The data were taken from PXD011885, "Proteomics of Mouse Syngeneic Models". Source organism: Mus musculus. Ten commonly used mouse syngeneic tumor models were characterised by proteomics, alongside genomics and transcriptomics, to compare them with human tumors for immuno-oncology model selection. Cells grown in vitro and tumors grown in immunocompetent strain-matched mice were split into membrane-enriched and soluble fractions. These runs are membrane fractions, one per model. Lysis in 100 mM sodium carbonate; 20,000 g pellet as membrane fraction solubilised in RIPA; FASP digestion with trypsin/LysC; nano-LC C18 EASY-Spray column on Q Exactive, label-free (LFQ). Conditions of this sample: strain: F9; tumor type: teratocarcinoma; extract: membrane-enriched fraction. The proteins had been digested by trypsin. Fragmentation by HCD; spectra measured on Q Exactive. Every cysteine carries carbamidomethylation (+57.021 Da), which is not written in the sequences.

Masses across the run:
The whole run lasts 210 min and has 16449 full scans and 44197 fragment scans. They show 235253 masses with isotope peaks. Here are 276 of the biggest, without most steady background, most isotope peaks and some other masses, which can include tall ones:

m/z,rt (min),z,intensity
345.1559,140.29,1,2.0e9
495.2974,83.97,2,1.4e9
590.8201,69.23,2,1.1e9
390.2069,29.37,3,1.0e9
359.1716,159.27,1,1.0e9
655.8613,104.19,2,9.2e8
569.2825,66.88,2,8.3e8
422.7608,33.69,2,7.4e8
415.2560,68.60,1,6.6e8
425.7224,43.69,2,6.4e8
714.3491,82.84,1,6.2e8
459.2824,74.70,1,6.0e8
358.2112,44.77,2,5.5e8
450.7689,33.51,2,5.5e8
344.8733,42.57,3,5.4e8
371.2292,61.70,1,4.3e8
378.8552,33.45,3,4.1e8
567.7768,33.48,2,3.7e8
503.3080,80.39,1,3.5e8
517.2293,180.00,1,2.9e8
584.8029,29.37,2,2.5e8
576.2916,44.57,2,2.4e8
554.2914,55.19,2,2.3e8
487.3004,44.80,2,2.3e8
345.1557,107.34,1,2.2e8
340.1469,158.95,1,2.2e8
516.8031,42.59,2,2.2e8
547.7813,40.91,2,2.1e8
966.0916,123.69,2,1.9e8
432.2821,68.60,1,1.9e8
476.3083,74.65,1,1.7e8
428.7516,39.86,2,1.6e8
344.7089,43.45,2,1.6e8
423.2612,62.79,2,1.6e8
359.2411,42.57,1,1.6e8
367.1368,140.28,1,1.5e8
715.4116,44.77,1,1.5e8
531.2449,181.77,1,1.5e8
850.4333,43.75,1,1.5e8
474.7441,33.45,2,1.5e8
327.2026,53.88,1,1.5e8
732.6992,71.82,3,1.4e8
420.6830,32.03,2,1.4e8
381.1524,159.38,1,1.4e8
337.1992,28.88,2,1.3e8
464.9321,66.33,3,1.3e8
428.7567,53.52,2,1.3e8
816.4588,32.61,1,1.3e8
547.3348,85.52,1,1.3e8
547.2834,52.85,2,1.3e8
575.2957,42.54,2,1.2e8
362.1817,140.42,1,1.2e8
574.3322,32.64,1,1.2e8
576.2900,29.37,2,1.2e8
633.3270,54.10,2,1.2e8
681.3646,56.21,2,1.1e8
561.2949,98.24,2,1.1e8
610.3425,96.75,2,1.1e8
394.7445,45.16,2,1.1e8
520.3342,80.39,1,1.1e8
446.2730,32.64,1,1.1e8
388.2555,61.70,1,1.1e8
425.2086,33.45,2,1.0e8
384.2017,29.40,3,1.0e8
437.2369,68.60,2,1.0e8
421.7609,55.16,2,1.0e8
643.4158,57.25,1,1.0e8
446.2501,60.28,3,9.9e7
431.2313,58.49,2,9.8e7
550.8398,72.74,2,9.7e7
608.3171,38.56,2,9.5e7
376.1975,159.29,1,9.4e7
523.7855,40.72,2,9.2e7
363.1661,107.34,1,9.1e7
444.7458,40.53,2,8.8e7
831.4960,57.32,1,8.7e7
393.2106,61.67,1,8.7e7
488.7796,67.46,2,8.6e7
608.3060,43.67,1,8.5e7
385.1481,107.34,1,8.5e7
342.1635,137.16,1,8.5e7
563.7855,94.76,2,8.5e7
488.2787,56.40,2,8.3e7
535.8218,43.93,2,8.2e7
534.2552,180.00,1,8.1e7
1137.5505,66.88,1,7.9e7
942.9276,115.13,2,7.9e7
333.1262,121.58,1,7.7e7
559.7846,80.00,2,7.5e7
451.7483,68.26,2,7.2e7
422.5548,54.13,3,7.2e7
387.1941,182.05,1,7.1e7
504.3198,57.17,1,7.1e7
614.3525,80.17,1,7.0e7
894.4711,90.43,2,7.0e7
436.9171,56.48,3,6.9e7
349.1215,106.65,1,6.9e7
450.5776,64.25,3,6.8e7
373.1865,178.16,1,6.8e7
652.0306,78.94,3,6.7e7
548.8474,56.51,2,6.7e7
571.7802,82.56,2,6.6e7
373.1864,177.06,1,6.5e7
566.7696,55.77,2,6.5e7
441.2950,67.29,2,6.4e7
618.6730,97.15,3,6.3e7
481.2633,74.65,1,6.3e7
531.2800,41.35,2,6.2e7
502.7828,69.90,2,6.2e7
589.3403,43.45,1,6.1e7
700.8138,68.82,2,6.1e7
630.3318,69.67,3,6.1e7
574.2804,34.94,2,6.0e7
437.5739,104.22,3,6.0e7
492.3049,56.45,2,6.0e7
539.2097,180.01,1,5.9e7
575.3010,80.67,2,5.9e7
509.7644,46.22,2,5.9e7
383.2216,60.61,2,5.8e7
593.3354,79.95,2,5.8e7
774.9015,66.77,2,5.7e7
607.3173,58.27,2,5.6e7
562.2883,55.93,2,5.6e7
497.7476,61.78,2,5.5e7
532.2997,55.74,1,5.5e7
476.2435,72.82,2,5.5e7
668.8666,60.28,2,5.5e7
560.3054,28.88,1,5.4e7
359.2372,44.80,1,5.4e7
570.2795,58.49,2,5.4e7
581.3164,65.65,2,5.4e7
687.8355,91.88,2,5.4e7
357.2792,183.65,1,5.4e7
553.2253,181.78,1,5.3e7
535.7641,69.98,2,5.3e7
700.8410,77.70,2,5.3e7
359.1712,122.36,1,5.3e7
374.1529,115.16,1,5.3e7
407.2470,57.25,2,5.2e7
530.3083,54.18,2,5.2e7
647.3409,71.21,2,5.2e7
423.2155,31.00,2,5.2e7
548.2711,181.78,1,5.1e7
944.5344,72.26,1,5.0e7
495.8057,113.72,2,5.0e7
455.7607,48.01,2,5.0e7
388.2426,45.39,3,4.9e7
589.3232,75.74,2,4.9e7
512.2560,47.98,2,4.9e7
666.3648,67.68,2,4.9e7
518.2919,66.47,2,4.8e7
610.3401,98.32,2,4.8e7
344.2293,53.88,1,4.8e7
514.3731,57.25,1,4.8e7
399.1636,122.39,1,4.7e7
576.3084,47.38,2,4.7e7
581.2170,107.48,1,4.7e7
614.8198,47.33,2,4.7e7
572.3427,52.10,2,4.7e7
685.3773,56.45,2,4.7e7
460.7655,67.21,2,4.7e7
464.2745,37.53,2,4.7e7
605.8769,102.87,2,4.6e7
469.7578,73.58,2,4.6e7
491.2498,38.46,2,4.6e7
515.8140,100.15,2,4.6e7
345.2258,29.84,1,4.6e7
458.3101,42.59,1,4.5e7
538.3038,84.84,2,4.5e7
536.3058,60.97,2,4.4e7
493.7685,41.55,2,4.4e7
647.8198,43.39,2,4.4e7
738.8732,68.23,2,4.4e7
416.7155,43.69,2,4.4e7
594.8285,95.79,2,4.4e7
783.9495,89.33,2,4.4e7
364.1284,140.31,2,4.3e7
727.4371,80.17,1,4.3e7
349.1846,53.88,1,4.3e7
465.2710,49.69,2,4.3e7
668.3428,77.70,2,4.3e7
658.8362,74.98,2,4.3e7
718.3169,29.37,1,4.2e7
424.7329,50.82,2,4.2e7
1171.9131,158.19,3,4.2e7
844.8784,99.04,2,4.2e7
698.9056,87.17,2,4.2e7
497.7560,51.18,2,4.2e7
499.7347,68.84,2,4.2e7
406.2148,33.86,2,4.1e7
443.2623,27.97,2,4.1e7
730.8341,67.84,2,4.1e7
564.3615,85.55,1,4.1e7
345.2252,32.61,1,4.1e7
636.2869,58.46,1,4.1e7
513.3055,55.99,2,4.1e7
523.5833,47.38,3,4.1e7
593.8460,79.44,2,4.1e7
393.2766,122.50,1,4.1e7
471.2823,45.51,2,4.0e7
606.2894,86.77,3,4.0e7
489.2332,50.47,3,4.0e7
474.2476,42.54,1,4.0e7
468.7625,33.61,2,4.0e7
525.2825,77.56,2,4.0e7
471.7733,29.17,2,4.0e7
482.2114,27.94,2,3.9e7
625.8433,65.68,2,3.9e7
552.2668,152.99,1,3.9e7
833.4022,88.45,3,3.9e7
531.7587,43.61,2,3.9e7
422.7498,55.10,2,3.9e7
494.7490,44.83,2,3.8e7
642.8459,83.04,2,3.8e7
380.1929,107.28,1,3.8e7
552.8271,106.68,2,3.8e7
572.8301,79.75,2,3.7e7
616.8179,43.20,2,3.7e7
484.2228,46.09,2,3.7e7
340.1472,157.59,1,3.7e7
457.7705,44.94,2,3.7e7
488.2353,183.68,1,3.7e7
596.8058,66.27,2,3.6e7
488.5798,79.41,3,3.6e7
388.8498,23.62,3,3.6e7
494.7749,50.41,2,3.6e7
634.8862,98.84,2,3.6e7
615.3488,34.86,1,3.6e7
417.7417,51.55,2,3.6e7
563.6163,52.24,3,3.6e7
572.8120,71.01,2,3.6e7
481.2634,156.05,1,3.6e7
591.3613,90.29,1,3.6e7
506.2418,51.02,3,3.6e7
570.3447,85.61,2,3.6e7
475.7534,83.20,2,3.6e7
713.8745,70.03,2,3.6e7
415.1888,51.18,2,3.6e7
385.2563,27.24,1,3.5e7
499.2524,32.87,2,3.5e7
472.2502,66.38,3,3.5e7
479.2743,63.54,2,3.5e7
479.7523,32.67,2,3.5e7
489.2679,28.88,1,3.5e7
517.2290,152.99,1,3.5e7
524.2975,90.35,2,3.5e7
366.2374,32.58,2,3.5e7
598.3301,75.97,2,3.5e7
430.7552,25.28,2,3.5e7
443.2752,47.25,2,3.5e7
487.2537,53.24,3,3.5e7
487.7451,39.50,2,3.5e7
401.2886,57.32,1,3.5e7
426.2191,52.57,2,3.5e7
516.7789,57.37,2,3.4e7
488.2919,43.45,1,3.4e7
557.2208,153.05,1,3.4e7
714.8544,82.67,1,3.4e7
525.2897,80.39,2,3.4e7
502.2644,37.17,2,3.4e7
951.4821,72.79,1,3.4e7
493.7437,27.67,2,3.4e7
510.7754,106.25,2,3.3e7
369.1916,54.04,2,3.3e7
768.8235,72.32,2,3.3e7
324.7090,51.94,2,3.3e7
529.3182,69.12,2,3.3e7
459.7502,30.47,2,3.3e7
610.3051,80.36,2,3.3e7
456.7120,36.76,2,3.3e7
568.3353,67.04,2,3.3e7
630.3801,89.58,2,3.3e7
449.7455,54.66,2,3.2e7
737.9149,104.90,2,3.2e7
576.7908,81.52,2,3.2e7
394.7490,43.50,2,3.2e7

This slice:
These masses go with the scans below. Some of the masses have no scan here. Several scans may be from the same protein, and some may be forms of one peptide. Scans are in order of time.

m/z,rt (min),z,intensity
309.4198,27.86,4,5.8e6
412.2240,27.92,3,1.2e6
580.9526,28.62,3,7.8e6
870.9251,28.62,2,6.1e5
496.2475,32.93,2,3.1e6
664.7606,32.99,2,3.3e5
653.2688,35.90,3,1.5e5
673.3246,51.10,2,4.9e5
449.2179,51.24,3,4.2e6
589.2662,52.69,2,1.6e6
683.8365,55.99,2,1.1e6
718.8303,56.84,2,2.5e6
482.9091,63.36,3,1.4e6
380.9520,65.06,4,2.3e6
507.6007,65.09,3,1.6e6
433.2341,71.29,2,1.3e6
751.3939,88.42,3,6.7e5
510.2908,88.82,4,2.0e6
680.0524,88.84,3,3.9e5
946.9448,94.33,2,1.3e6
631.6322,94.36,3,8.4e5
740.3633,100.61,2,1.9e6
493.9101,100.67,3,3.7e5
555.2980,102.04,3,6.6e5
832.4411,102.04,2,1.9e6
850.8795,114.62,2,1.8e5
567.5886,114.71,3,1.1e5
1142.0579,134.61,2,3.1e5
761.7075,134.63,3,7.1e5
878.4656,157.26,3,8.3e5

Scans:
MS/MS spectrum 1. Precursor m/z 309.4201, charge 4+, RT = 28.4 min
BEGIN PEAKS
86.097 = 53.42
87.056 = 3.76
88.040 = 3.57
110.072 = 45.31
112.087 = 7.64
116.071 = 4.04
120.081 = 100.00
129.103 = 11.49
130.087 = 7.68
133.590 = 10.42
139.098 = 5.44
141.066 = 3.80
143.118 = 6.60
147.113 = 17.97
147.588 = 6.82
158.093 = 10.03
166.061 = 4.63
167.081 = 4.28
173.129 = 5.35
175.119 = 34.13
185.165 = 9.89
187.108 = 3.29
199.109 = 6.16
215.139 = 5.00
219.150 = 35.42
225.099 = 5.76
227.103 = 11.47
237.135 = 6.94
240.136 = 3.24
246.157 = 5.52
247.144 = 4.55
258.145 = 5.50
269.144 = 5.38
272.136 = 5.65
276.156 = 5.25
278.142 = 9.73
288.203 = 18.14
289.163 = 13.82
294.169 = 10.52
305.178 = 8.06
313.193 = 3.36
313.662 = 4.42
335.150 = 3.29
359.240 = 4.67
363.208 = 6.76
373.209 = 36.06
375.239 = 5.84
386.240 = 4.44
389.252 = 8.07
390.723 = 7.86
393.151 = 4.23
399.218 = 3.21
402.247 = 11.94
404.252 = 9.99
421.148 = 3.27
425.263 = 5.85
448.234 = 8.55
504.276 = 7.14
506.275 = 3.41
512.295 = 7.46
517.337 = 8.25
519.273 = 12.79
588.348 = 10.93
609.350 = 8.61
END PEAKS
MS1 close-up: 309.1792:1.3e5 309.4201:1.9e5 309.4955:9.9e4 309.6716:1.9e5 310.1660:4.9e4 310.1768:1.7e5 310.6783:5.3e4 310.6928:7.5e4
Fragment matches: 175.119 is y1 | 288.203 is y2 | 425.263 is y3 | 512.295 is y4 | 609.350 is y5 | 305.178 is y5++ | 294.169 is b2 | 147.588 is b2++ | 278.142 is b4++ | 313.662 is b5++ | 158.093 is y1-NH3 | 276.156 is b2-H2O | 225.099 is SH internal | 86.097 is L/I immonium | 87.056 is N immonium | 110.072 is H immonium | 112.087 is R-NH3 immonium | 120.081 is F immonium
Peptide: RHFNAPSHIR (high)
Protein: Large ribosomal subunit protein uL24 (Rpl26, P61255)

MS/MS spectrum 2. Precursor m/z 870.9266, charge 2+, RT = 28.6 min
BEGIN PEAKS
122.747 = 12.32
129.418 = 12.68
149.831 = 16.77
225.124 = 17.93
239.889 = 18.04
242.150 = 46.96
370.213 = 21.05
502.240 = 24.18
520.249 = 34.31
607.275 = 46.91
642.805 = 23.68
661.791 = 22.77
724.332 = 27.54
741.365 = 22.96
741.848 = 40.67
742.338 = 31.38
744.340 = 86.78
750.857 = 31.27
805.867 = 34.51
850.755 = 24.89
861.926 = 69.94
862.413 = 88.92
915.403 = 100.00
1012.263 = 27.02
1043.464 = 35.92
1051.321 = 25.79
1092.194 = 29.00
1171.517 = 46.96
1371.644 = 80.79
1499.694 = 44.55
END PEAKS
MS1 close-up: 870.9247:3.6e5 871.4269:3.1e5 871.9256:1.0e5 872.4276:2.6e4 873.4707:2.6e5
Fragment matches: 520.249 is y5 | 607.275 is y6 | 744.340 is y7 | 915.403 is y9 | 1043.464 is y10 | 1171.517 is y11 | 642.805 is y12++ | 1371.644 is y13 | 1499.694 is y14 | 242.150 is b2 | 370.213 is b3 | 502.240 is y5-H2O | 741.848 is y14-NH3++ | 805.867 is y15-NH3++ | 225.124 is b2-NH3 | 861.926 is precursor-H2O++ | 862.413 is precursor-NH3++
Peptide: LQQSLQQGNHSSGSNR (high)
Protein: Myb-binding protein 1A (Mybbp1a, Q7TPV4)

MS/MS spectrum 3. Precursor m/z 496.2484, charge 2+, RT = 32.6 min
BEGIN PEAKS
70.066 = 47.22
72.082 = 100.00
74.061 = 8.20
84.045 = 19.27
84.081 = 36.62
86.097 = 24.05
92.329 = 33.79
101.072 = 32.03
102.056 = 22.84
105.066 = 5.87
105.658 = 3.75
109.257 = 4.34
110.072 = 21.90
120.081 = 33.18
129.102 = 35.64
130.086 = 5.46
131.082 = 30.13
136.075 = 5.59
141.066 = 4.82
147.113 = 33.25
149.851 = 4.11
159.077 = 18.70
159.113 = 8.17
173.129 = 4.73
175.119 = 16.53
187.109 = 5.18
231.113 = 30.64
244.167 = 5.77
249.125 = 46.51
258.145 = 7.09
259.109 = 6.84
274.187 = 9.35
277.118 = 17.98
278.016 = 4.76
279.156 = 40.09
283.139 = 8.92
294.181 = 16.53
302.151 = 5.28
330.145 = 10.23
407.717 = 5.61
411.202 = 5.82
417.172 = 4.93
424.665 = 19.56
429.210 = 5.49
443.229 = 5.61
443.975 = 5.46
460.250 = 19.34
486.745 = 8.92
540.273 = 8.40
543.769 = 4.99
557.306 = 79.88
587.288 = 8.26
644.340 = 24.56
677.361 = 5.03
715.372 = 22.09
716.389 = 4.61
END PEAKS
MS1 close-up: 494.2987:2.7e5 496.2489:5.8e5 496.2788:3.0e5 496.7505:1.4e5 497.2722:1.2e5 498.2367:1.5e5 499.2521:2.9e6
Fragment matches: 147.113 is y1 | 460.250 is y4 | 557.306 is y5 | 279.156 is y5++ | 644.340 is y6 | 715.372 is y7 | 277.118 is b2 | 129.102 is y1-H2O | 130.086 is y1-NH3 | 258.145 is y2-NH3 | 443.229 is y4-NH3 | 540.273 is y5-NH3 | 259.109 is b2-H2O | 330.145 is b3-H2O | 417.172 is b4-H2O | 102.056 is a1 | 249.125 is a2 | 131.082 is AS-CO internal | 141.066 is AS-H2O internal | 159.077 is AS internal | 283.139 is PGQ internal | 411.202 is PGQQ internal | 70.066 is P immonium | 84.045 is E-H2O immonium | 84.081 is K-NH3 immonium | 101.072 is Q immonium | 120.081 is F immonium
Peptide: EFASPGQQK (high)
Protein: Voltage-gated monoatomic cation channel TMEM109 (Tmem109, Q3UBX0)

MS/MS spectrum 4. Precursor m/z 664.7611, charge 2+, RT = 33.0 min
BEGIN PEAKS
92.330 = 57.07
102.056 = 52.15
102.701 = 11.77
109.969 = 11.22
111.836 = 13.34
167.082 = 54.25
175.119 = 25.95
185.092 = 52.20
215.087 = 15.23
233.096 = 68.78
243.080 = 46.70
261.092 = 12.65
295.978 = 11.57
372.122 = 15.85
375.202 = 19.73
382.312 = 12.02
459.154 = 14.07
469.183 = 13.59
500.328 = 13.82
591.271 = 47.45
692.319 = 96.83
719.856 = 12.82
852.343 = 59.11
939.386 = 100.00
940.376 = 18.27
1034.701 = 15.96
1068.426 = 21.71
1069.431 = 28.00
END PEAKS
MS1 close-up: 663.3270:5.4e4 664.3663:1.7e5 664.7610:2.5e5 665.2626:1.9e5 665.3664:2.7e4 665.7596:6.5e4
Fragment matches: 175.119 is y1 | 375.202 is y3 | 591.271 is y5 | 692.319 is y6 | 852.343 is y7 | 939.386 is y8 | 1068.426 is y9 | 261.092 is b2 | 243.080 is b2-H2O | 372.122 is b3-H2O | 459.154 is b4-H2O | 102.056 is a1 | 233.096 is a2 | 1069.431 is y9 M+1
Peptide: EMESCTSEAER (high)
Protein: Proline dehydrogenase 1, mitochondrial (Prodh, Q9WU79)

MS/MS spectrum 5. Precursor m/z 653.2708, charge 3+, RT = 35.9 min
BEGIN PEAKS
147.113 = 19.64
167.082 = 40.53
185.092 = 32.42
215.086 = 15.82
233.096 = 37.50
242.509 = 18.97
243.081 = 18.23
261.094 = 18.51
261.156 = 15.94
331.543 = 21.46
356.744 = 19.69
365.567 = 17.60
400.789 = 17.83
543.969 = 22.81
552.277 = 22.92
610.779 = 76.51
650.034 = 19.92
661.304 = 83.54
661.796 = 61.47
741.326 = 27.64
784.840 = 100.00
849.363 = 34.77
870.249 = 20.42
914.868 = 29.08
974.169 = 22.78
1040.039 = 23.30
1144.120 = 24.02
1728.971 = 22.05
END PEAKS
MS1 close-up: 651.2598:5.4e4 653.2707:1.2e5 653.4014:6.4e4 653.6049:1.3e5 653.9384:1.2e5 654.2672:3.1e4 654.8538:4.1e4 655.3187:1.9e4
Fragment matches: 147.113 is y1 | 261.156 is y2 | 610.779 is y12++ | 661.304 is y13++ | 741.326 is y14++ | 784.840 is y15++ | 849.363 is y16++ | 914.868 is y17++ | 261.094 is b2 | 243.081 is b2-H2O | 233.096 is a2
Peptide: EMESCTSEAERDGSGANK (fairly high)
Protein: Proline dehydrogenase 1, mitochondrial (Prodh, Q9WU79)

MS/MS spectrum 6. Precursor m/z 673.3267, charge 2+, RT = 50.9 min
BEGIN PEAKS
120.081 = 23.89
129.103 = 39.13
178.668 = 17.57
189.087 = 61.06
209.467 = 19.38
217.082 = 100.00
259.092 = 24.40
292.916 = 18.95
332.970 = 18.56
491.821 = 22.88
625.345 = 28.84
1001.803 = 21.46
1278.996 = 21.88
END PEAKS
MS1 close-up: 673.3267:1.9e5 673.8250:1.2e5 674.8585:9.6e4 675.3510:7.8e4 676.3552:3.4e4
Fragment matches: 625.345 is y5 | 217.082 is b2 | 129.103 is y1-H2O | 189.087 is a2 | 259.092 is EE internal | 120.081 is F immonium
Peptide: SEEEFVHINNK (low)
Protein: Lysine--tRNA ligase (Kars1, Q99MN1), if the peptide is right

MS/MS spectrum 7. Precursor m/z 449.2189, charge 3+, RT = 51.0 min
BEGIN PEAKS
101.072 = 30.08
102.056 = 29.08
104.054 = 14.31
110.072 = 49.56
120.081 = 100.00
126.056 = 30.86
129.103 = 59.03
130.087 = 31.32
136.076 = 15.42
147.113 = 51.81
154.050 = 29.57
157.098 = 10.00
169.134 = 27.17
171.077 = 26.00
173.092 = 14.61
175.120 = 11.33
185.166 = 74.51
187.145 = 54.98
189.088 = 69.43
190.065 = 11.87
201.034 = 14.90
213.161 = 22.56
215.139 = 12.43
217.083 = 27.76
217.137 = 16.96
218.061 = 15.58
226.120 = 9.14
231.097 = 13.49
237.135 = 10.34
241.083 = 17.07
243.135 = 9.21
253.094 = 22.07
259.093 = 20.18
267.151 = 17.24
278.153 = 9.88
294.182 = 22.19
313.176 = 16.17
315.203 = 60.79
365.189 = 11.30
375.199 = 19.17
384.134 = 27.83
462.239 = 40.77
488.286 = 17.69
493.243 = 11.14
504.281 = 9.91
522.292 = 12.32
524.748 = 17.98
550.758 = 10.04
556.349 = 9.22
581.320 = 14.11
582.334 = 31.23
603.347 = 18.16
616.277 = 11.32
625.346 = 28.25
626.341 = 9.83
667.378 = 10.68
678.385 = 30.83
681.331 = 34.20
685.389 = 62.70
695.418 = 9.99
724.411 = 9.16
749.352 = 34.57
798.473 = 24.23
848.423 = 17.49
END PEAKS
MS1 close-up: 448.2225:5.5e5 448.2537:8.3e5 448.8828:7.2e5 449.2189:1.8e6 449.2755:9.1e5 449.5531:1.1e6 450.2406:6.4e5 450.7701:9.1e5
Fragment matches: 147.113 is y1 | 375.199 is y3 | 488.286 is y4 | 625.346 is y5 | 313.176 is y5++ | 724.411 is y6 | 217.083 is b2 | 129.103 is y1-H2O | 130.087 is y1-NH3 | 189.088 is a2 | 102.056 is E immonium | 110.072 is H immonium | 120.081 is F immonium
Peptide: SEEEFVHINNK (fairly high)
Protein: Lysine--tRNA ligase (Kars1, Q99MN1)
Probable co-eluting peptide: LMDHVGTEPSMK [z=3] - 278.153 is y2 | 365.189 is y3 | 462.239 is y4 | 749.352 is y7 | 848.423 is y8

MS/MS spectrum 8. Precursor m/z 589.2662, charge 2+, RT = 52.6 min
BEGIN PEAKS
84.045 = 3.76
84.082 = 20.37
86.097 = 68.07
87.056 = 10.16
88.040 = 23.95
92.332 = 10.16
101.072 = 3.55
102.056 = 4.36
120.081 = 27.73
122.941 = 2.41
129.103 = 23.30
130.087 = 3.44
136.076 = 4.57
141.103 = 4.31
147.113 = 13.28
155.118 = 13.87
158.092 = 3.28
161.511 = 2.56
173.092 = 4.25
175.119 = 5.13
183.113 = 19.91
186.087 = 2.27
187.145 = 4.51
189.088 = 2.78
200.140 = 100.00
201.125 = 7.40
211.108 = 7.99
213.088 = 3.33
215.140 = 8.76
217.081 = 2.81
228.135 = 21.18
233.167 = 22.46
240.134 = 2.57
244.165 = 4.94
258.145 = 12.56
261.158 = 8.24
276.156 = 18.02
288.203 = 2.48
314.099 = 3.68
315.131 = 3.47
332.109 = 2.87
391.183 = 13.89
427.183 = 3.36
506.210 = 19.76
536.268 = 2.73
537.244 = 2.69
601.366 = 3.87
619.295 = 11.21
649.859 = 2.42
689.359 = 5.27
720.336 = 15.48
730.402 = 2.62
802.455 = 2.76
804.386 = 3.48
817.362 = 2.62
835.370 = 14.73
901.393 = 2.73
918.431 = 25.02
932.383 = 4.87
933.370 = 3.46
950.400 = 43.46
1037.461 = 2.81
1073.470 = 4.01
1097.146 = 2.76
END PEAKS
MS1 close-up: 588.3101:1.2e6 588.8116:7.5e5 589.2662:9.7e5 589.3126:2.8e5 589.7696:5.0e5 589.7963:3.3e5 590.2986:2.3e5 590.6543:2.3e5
Fragment matches: 147.113 is y1 | 276.156 is y2 | 391.183 is y3 | 506.210 is y4 | 619.295 is y5 | 720.336 is y6 | 835.370 is y7 | 950.400 is y8 | 228.135 is b2 | 129.103 is y1-H2O | 130.087 is y1-NH3 | 258.145 is y2-H2O | 817.362 is y7-H2O | 932.383 is y8-H2O | 933.370 is y8-NH3 | 211.108 is b2-NH3 | 87.056 is a1 | 200.140 is a2 | 187.145 is TI-CO internal | 189.088 is DT-CO internal | 215.140 is TI internal | 217.081 is DT internal | 314.099 is DDT-H2O internal | 332.109 is DDT internal | 84.045 is E-H2O immonium | 84.082 is K-NH3 immonium | 86.097 is L/I immonium | 88.040 is D immonium | 102.056 is E immonium
Peptide: NLDDTIDDEK (high)
Protein: Polyadenylate-binding protein (Pabpc4, Q6PHQ9)

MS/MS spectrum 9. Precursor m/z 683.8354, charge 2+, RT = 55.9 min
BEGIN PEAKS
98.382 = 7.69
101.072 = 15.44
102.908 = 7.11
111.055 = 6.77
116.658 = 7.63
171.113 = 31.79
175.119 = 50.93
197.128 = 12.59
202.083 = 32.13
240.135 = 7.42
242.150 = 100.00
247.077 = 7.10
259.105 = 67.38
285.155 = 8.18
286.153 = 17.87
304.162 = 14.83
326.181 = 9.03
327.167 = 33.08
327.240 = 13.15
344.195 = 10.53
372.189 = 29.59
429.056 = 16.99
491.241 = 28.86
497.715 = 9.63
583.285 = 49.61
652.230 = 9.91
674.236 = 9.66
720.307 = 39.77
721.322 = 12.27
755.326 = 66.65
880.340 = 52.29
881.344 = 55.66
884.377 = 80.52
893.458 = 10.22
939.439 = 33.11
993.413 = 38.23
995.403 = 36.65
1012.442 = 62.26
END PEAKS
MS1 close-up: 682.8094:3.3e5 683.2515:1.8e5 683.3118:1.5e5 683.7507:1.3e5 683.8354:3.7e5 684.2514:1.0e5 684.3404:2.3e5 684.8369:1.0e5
Fragment matches: 175.119 is y1 | 583.285 is y5 | 884.377 is y8 | 1012.442 is y9 | 171.113 is b2 | 242.150 is b3 | 995.403 is y9-NH3 | 497.715 is y9-H2O++ | 101.072 is Q immonium
Peptide: LGALQEGDSGTYR (high)
Protein: Endothelial cell-selective adhesion molecule (Esam, Q925F2)

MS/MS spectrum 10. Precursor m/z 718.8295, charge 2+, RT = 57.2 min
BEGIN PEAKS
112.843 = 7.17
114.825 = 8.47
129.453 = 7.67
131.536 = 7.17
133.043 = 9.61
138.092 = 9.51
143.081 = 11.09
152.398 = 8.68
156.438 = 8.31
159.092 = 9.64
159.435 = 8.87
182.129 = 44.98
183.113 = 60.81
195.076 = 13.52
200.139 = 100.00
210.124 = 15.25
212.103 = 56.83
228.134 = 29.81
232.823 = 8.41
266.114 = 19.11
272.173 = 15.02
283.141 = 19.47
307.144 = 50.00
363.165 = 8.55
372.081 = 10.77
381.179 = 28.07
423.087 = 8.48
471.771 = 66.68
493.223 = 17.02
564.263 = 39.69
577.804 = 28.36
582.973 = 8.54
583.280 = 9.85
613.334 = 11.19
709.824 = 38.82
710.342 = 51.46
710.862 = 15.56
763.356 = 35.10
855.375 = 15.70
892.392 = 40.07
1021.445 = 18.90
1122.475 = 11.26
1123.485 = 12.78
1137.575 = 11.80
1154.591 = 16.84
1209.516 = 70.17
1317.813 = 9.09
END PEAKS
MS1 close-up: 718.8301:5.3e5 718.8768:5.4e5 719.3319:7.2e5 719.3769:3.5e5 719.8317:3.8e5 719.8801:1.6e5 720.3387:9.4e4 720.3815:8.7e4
Fragment matches: 307.144 is y2 | 493.223 is y3 | 564.263 is y4 | 763.356 is y6 | 892.392 is y7 | 1021.445 is y8 | 1122.475 is y9 | 1209.516 is y10 | 228.134 is b2 | 210.124 is b2-H2O | 855.375 is b8-H2O | 200.139 is a2 | 709.824 is precursor-H2O++ | 133.043 is C(cam) immonium | 159.092 is W immonium | 1123.485 is y9 M+1
Peptide: QVSTEEAQAWCK (high)
Protein: Ras-related protein Rab-9A (Rab9a, Q9R0M6)

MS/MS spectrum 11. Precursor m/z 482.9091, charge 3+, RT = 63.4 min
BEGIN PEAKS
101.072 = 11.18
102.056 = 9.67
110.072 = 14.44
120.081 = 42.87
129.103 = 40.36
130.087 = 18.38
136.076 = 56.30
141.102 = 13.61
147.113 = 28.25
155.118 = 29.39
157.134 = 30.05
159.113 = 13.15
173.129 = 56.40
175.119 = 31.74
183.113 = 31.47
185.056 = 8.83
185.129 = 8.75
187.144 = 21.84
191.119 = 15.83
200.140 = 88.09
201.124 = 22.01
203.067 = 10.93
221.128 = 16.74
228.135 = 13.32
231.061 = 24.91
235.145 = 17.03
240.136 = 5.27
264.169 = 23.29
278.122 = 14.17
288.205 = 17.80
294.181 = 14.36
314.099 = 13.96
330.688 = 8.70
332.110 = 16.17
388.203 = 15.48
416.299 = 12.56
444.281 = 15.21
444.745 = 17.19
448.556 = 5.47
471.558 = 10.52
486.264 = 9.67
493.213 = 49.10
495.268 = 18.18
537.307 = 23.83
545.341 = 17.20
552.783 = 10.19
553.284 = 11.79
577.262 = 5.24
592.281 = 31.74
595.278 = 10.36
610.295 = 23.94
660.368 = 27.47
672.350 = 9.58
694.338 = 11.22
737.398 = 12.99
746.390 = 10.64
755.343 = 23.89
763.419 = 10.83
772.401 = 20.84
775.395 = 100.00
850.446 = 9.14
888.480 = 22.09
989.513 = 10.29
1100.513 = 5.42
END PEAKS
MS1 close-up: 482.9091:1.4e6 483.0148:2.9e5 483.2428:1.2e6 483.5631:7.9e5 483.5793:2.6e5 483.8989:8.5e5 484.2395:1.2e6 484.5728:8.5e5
Against scan 8, this peptide measures about 269.19 Da heavier. The peaks in common include that scan's b2. Moved by the same mass: scan 8's y1 to 416.299 (y3 here), y2 to 545.341 (y4 here), y3 to 660.368 (y5 here), y4 to 775.395 (y6 here), y5 to 888.480 (y7 here).
Fragment matches: 175.119 is y1 | 288.205 is y2 | 416.299 is y3 | 545.341 is y4 | 660.368 is y5 | 330.688 is y5++ | 775.395 is y6 | 388.203 is y6++ | 888.480 is y7 | 444.745 is y7++ | 495.268 is y8++ | 552.783 is y9++ | 610.295 is y10++ | 228.135 is b2 | 264.169 is y4-H2O++ | 486.264 is y8-H2O++ | 200.140 is a2 | 314.099 is DDT-H2O internal | 332.110 is DDT internal | 102.056 is E immonium | 553.284 is y9++ M+1
Peptide: NLDDTIDDEKLR (high)
Protein: Polyadenylate-binding protein (Pabpc4, Q6PHQ9)

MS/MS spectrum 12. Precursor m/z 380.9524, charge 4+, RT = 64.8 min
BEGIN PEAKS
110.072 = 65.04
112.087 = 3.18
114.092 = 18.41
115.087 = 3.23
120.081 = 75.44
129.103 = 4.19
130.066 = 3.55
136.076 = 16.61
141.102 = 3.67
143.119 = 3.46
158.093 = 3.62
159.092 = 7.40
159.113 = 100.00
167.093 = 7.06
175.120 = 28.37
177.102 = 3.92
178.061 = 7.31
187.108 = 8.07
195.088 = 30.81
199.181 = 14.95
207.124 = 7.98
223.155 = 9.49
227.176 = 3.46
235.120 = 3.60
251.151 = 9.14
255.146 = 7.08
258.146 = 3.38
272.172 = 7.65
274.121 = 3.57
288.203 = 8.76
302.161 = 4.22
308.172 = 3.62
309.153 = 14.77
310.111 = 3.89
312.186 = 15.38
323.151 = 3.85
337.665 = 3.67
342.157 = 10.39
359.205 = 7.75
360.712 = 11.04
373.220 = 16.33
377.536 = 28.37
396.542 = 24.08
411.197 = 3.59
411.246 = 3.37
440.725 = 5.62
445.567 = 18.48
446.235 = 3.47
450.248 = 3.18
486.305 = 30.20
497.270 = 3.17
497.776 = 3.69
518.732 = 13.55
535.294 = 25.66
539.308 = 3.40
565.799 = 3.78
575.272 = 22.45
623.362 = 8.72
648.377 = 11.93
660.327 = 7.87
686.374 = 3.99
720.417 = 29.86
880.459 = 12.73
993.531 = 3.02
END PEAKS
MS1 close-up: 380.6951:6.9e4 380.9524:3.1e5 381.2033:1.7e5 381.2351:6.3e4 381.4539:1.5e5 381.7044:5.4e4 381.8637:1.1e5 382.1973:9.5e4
Fragment matches: 175.120 is y1 | 272.172 is y2 | 373.220 is y3 | 486.305 is y4 | 623.362 is y5 | 312.186 is y5++ | 720.417 is y6 | 360.712 is y6++ | 440.725 is y7++ | 993.531 is y8 | 497.270 is y8++ | 565.799 is y9++ | 377.536 is y9+++ | 396.542 is y10+++ | 445.567 is y11+++ | 187.108 is b2 | 158.093 is y1-NH3 | 255.146 is y2-NH3 | 159.113 is a2 | 167.093 is GH-CO internal | 195.088 is GH internal | 207.124 is PH-CO internal | 223.155 is HI-CO internal | 235.120 is PH internal | 251.151 is HI internal | 274.121 is IC internal | 308.172 is GHI internal | 342.157 is FGH internal | 110.072 is H immonium | 112.087 is R-NH3 immonium | 120.081 is F immonium
Peptide: SVFGHICPHLTPR (high)
Protein: Myb-binding protein 1A (Mybbp1a, Q7TPV4)

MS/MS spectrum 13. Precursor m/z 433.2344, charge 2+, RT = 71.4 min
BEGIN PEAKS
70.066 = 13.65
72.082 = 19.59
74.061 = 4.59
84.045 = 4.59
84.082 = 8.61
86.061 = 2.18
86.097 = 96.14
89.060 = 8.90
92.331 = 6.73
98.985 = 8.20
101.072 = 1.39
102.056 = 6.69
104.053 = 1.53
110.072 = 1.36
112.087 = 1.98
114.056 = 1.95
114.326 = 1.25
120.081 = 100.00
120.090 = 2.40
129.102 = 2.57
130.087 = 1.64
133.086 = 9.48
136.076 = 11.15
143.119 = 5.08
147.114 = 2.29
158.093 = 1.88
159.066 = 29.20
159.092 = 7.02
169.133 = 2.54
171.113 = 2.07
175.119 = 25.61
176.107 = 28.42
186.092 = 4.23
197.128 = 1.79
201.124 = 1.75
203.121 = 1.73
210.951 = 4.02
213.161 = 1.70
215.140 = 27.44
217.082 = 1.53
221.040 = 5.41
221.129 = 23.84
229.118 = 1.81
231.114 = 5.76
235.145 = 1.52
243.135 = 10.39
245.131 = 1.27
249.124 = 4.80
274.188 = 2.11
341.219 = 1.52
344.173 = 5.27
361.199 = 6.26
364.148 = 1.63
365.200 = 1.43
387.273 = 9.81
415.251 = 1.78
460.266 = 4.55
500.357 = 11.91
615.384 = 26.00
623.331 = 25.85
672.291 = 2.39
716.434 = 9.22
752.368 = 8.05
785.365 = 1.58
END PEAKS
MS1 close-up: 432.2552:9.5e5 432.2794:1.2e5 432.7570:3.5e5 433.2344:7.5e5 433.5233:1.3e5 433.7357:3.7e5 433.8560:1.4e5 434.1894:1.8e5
Fragment matches: no assignments
Peptide: unknown
Some peaks fit a peptide that may have been co-isolated: FTDILVR [z=2] - 175.119 is y1 | 249.124 is b2 | 274.188 is y2 | 364.148 is b3 | 387.273 is y3 | 500.357 is y4 | 615.384 is y5 | 716.434 is y6

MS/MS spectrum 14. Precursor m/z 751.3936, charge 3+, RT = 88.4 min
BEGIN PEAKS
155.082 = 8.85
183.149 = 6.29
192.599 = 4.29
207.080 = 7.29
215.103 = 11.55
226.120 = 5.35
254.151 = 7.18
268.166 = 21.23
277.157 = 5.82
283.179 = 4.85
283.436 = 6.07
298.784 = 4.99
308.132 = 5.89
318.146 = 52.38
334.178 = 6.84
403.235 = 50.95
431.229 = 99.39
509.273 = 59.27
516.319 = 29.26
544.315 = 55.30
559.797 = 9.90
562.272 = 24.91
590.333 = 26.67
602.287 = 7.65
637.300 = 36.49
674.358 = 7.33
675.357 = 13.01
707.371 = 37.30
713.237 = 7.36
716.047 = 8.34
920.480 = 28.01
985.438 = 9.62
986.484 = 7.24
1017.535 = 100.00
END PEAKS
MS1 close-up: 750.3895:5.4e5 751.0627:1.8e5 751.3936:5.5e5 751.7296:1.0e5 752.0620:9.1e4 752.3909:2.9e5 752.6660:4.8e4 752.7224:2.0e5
Fragment matches: 707.371 is y7 | 920.480 is y10 | 1017.535 is y11 | 509.273 is y11++ | 559.797 is y12++ | 215.103 is b2 | 590.333 is PPPQAV internal
Peptide: VDEPPPQAVSLTPGGVSSSALSR as its M+1 isotope (low)
Protein: Endothelial cell-selective adhesion molecule (Esam, Q925F2), if the peptide is right

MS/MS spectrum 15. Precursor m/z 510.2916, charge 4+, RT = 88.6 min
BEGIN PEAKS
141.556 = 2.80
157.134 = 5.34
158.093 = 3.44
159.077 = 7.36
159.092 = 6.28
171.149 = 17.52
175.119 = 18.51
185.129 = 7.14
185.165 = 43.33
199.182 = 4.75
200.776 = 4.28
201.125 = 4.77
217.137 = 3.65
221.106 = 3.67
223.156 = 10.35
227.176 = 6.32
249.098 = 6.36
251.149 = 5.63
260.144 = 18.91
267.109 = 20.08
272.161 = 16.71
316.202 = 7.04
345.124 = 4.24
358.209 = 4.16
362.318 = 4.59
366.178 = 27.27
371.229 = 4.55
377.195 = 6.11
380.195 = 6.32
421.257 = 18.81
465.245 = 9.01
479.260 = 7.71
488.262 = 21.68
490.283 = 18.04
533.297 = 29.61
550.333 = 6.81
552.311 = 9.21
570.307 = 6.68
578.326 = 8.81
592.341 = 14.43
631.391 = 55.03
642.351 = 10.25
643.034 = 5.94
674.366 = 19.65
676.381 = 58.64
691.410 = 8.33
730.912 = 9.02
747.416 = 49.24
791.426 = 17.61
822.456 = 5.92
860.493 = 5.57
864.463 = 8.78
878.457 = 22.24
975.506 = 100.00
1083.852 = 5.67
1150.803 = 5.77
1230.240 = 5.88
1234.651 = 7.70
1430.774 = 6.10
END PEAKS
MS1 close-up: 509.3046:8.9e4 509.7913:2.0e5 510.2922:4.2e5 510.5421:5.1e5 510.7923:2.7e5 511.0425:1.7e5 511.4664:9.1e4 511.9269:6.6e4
Fragment matches: 175.119 is y1 | 421.257 is y3 | 631.391 is y5 | 316.202 is y5++ | 791.426 is y6 | 878.457 is y7 | 975.506 is y8 | 488.262 is y8++ | 552.311 is y9++ | 1234.651 is y10 | 674.366 is y11++ | 730.912 is y12++ | 533.297 is y13+++ | 642.351 is y16+++ | 578.326 is b5 | 691.410 is b6 | 158.093 is y1-NH3 | 479.260 is y8-H2O++ | 185.165 is a2 | 550.333 is a5 | 199.182 is II-CO internal | 223.156 is HI-CO internal | 227.176 is II internal | 249.098 is EH-H2O internal | 251.149 is HI internal | 260.144 is MK internal | 267.109 is EH internal | 345.124 is PSC internal | 366.178 is VEH internal | 380.195 is EHI internal | 465.245 is VVEH internal
Peptide: IVVEHIIMKPSCPLFVR (high)
Protein: Transmembrane protein 33 (Tmem33, Q9CR67)

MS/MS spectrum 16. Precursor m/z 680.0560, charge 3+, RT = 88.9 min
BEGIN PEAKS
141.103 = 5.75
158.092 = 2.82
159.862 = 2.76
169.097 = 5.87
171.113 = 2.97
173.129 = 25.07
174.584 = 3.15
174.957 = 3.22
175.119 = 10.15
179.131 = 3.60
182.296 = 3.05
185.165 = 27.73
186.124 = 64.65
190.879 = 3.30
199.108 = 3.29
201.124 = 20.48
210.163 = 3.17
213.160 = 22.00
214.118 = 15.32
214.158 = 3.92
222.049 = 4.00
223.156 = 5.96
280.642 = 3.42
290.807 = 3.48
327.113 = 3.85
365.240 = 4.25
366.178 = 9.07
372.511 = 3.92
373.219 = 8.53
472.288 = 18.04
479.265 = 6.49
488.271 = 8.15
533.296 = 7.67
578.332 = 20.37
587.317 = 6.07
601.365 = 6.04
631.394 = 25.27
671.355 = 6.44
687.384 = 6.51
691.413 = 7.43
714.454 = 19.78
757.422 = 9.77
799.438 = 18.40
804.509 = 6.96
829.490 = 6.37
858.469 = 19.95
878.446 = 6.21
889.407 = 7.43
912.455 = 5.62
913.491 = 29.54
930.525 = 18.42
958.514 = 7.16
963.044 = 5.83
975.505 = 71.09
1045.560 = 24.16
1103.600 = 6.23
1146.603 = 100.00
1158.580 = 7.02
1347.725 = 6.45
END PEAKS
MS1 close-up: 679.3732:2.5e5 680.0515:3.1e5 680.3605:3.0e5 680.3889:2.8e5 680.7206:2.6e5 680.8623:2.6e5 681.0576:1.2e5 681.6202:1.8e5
The same neutral mass as scan 15, in a different charge state and at about the same time. Recurring here: that scan's b5, b6, y1, y5, y7 and y8.
Fragment matches: 175.119 is y1 | 631.394 is y5 | 878.446 is y7 | 975.505 is y8 | 1103.600 is y9 | 1347.725 is y11 | 799.438 is y13++ | 913.491 is y15++ | 963.044 is y16++ | 213.160 is b2 | 578.332 is b5 | 691.413 is b6 | 804.509 is b7 | 158.092 is y1-NH3 | 185.165 is a2 | 366.178 is VEH internal
Peptide: IVVEHIIMKPSCPLFVR (high)
Protein: Transmembrane protein 33 (Tmem33, Q9CR67)
Probable co-eluting peptide: SLADLTAVDVPTR [z=2] - 201.124 is b2 | 373.219 is y3 | 472.288 is y4 | 587.317 is y5 | 757.422 is y7 | 858.469 is y8

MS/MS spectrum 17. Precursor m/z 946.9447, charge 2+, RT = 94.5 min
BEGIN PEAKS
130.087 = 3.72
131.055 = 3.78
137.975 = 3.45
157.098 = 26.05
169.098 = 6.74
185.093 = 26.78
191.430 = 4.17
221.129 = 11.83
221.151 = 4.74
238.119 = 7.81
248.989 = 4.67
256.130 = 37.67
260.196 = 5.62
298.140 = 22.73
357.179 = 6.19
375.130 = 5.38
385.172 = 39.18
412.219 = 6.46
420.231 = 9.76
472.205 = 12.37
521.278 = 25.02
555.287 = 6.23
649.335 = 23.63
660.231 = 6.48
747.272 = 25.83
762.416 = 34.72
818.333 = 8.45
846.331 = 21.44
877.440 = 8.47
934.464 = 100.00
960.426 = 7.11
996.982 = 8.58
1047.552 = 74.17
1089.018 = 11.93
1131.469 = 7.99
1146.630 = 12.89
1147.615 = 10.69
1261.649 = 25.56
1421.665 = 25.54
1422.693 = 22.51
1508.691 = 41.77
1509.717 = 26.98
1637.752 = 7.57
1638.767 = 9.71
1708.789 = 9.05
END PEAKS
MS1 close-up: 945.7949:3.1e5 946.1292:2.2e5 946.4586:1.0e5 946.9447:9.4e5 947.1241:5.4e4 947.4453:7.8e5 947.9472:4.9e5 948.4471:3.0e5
Fragment matches: 260.196 is y2 | 420.231 is y3 | 521.278 is y4 | 649.335 is y5 | 762.416 is y6 | 877.440 is y7 | 934.464 is y8 | 1047.552 is y9 | 1146.630 is y10 | 1261.649 is y11 | 1421.665 is y12 | 1508.691 is y13 | 1637.752 is y14 | 1708.789 is y15 | 185.093 is b2 | 256.130 is b3 | 385.172 is b4 | 472.205 is b5 | 747.272 is b7 | 846.331 is b8 | 1131.469 is b11 | 130.087 is y1-NH3 | 238.119 is b3-H2O | 157.098 is a2 | 357.179 is a4 | 818.333 is a8 | 169.098 is PA internal | 298.140 is PAE internal | 660.231 is PAESCD internal | 1638.767 is y14 M+1
Peptide: SPAESCDVLGDIQTCIK (high)
Protein: Myb-binding protein 1A (Mybbp1a, Q7TPV4)

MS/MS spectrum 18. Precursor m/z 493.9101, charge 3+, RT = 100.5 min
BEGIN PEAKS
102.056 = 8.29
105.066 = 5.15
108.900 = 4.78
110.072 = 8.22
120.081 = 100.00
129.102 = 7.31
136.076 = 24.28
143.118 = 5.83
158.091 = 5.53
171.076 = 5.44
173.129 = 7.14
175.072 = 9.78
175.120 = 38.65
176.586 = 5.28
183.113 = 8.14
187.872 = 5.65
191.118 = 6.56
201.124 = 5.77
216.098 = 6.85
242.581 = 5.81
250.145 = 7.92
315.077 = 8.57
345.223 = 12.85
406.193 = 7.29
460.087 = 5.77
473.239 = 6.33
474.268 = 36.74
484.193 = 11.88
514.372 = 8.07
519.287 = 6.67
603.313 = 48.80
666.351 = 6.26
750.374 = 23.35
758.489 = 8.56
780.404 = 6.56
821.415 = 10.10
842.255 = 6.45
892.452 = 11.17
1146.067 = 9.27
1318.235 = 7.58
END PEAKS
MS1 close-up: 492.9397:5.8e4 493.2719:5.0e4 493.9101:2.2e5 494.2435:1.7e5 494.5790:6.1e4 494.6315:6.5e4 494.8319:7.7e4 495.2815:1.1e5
Fragment matches: 175.120 is y1 | 345.223 is y3 | 474.268 is y4 | 603.313 is y5 | 750.374 is y6 | 821.415 is y7 | 892.452 is y8 | 158.091 is y1-NH3 | 473.239 is y9-H2O++ | 175.072 is a2 | 216.098 is TN internal | 102.056 is E immonium | 120.081 is F immonium
Peptide: DSTNVAAAFEEAVR (high)
Protein: Ras-related protein Rab-9A (Rab9a, Q9R0M6)

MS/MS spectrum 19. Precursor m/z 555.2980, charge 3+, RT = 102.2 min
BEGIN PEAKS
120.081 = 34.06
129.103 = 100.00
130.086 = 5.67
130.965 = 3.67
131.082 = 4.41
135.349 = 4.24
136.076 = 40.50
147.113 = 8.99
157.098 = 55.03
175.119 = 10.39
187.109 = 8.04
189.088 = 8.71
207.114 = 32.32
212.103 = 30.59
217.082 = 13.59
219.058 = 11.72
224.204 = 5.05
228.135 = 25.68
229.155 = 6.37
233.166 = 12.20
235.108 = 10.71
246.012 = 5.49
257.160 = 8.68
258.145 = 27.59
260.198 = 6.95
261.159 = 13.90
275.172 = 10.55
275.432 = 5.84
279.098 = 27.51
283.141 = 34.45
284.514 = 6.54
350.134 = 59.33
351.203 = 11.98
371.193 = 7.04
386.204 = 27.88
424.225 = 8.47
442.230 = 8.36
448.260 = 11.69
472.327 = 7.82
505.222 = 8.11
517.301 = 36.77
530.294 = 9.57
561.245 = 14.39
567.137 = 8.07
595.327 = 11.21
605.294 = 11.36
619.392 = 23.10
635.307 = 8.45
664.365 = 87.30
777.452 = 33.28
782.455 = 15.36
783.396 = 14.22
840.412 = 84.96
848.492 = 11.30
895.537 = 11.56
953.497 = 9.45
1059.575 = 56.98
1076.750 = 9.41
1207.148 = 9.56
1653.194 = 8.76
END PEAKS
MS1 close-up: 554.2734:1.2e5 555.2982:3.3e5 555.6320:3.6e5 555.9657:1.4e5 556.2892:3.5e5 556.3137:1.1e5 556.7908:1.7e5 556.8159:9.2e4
Fragment matches: 147.113 is y1 | 275.172 is y2 | 517.301 is y4 | 664.365 is y5 | 777.452 is y6 | 848.492 is y7 | 1059.575 is y9 | 530.294 is y9++ | 157.098 is b2 | 228.135 is b3 | 605.294 is b6 | 130.086 is y1-NH3 | 257.160 is y2-H2O | 258.145 is y2-NH3 | 386.204 is y3-H2O | 129.103 is a2 | 207.114 is AY-CO internal | 212.103 is PN internal | 233.166 is IF-CO internal | 235.108 is AY internal | 261.159 is IF internal | 279.098 is YD internal | 283.141 is PNA internal | 350.134 is AYD internal | 371.193 is LEQ internal | 120.081 is F immonium | 136.076 is Y immonium
Peptide: GVAYDVPNAIFLEQK (high)
Protein: Lanosterol 14-alpha demethylase (Cyp51a1, Q8K0C4)
Probable co-eluting peptide: GTLGGMFGMLK [z=2] - 260.198 is y2 | 448.260 is y4 | 595.327 is y5 | 783.396 is y7 | 840.412 is y8 | 953.497 is y9

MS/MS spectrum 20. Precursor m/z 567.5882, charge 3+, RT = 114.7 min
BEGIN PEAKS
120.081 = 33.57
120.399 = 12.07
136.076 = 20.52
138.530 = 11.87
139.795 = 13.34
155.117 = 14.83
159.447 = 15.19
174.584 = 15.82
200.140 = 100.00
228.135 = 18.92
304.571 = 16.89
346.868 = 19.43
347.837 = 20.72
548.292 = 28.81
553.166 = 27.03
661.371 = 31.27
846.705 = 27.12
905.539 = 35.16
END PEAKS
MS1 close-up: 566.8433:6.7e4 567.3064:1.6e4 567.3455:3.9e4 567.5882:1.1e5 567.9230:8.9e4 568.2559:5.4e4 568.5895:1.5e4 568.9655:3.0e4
Fragment matches: 548.292 is y4 | 661.371 is y5 | 553.166 is b4 | 136.076 is Y immonium
Peptide: CDNYMENLLQCIK (fairly high)
Protein: Proline dehydrogenase 1, mitochondrial (Prodh, Q9WU79)

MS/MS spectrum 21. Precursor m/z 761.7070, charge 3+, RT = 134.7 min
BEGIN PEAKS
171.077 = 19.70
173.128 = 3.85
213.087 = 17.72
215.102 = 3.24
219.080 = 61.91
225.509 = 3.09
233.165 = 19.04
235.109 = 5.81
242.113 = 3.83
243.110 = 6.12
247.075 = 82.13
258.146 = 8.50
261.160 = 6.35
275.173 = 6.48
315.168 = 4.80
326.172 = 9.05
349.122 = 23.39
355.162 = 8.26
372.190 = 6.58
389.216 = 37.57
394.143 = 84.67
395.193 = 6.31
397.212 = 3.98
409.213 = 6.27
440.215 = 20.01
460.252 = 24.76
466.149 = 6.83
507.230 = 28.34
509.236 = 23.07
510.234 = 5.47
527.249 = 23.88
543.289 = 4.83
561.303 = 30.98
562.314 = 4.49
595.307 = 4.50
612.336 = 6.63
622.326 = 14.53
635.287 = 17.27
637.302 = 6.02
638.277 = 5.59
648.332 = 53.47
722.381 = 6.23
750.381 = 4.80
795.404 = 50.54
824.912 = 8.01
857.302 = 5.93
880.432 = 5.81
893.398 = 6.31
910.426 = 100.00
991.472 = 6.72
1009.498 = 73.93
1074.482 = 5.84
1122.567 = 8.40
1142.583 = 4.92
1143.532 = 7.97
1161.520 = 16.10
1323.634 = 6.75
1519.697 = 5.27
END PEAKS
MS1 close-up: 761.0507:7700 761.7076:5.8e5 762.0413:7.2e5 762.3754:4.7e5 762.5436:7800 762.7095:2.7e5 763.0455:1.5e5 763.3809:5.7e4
Fragment matches: 275.173 is y2 | 389.216 is y3 | 460.252 is y4 | 561.303 is y5 | 648.332 is y6 | 795.404 is y7 | 910.426 is y8 | 1009.498 is y9 | 1122.567 is y10 | 1323.634 is y12 | 824.912 is y15++ | 247.075 is b2 | 394.143 is b3 | 507.230 is b4 | 635.287 is b5 | 1074.482 is b9 | 1161.520 is b10 | 258.146 is y2-NH3 | 372.190 is y3-NH3 | 543.289 is y5-H2O | 893.398 is y8-NH3 | 991.472 is y9-H2O | 880.432 is y16-NH3++ | 1143.532 is b10-H2O | 219.080 is a2 | 213.087 is PD internal | 215.102 is VD internal | 233.165 is FL-CO internal | 235.109 is FS internal | 243.110 is NQ internal | 261.160 is FL internal | 315.168 is LNS internal | 326.172 is PDL internal | 440.215 is PDLN internal | 527.249 is PDLNS internal
Peptide: DMFLQPDLNSLVDFSTANQK (high)
Protein: Myb-binding protein 1A (Mybbp1a, Q7TPV4)

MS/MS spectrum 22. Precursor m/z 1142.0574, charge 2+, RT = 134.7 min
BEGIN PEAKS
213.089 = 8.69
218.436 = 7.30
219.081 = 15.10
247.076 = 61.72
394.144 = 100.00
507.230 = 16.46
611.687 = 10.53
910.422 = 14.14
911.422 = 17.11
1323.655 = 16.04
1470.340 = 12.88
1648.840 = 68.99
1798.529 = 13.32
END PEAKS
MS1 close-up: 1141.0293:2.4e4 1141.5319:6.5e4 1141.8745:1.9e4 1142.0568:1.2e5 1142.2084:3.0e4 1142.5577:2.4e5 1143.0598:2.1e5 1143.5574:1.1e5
The same neutral mass as scan 21, in a different charge state and at about the same time. Recurring here: that scan's b2, b3, b4, y8 and y12.
Fragment matches: 910.422 is y8 | 1323.655 is y12 | 1648.840 is y15 | 247.076 is b2 | 394.144 is b3 | 507.230 is b4 | 219.081 is a2 | 213.089 is PD internal
Peptide: DMFLQPDLNSLVDFSTANQK (fairly high)
Protein: Myb-binding protein 1A (Mybbp1a, Q7TPV4)

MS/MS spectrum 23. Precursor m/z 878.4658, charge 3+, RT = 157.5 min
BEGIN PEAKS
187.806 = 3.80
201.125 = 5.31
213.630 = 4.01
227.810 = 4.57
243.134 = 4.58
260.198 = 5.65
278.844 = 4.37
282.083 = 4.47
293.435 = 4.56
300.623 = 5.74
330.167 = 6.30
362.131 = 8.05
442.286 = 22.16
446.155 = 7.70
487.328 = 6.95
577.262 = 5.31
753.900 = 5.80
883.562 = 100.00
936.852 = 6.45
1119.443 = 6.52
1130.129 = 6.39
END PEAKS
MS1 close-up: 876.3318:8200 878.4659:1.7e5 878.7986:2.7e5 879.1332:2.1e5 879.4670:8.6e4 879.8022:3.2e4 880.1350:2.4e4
Fragment matches: 260.198 is y2 | 487.328 is y4 | 883.562 is y8 | 442.286 is y8++ | 243.134 is b2 | 330.167 is b3 | 201.125 is SL internal | 446.155 is SEDN internal
Peptide: LESLMGSVDLFSEDNIPSLVNILK (low)
Protein: Myb-binding protein 1A (Mybbp1a, Q7TPV4), if the peptide is right

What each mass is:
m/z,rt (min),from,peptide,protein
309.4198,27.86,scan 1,RHFNAPSHIR,Rpl26
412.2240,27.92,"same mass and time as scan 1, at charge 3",RHFNAPSHIR,Rpl26
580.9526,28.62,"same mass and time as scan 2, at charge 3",LQQSLQQGNHSSGSNR,Mybbp1a
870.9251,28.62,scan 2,LQQSLQQGNHSSGSNR,Mybbp1a
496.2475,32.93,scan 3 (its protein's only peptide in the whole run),EFASPGQQK,Tmem109 (rests on one peptide)
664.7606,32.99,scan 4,EMESCTSEAER,Prodh
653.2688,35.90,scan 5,EMESCTSEAERDGSGANK,Prodh
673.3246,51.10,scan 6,SEEEFVHINNK (uncertain),"Kars1, if the peptide is right"
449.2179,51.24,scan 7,SEEEFVHINNK,Kars1
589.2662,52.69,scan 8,NLDDTIDDEK,Pabpc4
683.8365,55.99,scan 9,LGALQEGDSGTYR,Esam
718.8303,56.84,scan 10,QVSTEEAQAWCK,Rab9a
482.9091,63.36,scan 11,NLDDTIDDEKLR,Pabpc4
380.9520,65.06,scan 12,SVFGHICPHLTPR,Mybbp1a
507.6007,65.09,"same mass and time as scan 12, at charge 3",SVFGHICPHLTPR,Mybbp1a
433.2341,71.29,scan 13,not assigned,-
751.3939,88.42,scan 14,VDEPPPQAVSLTPGGVSSSALSR as its M+1 isotope (uncertain),"Esam, if the peptide is right"
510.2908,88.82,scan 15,IVVEHIIMKPSCPLFVR,Tmem33
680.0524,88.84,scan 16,IVVEHIIMKPSCPLFVR,Tmem33
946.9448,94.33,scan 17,SPAESCDVLGDIQTCIK,Mybbp1a
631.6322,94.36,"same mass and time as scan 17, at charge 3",SPAESCDVLGDIQTCIK,Mybbp1a
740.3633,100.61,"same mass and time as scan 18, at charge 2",DSTNVAAAFEEAVR,Rab9a
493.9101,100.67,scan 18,DSTNVAAAFEEAVR,Rab9a
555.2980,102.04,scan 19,GVAYDVPNAIFLEQK,Cyp51a1
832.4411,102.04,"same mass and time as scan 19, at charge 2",GVAYDVPNAIFLEQK,Cyp51a1
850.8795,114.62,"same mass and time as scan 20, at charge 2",CDNYMENLLQCIK,Prodh
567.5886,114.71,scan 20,CDNYMENLLQCIK,Prodh
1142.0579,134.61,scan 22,DMFLQPDLNSLVDFSTANQK,Mybbp1a
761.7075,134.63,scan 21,DMFLQPDLNSLVDFSTANQK,Mybbp1a
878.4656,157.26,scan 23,LESLMGSVDLFSEDNIPSLVNILK (uncertain),"Mybbp1a, if the peptide is right"

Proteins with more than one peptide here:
- Scans 2, 12, 17, 21 and 22: 4 peptides of Myb-binding protein 1A (Mybbp1a, Q7TPV4). These scans cover residues 410-429, 607-623, 670-682 and 1116-1131 of its 1344 residues. Scan 23 may belong here too.
- Scans 4, 5 and 20: 3 peptides of Proline dehydrogenase 1, mitochondrial (Prodh, Q9WU79). These scans cover residues 158-175 and 207-219 of its 599 residues.
- Scans 8 and 11: 2 peptides of Polyadenylate-binding protein (Pabpc4, Q6PHQ9). These scans cover residues 300-311 of its 660 residues.
- Scans 10 and 18: 2 peptides of Ras-related protein Rab-9A (Rab9a, Q9R0M6). These scans cover residues 132-143 and 157-170 of its 201 residues.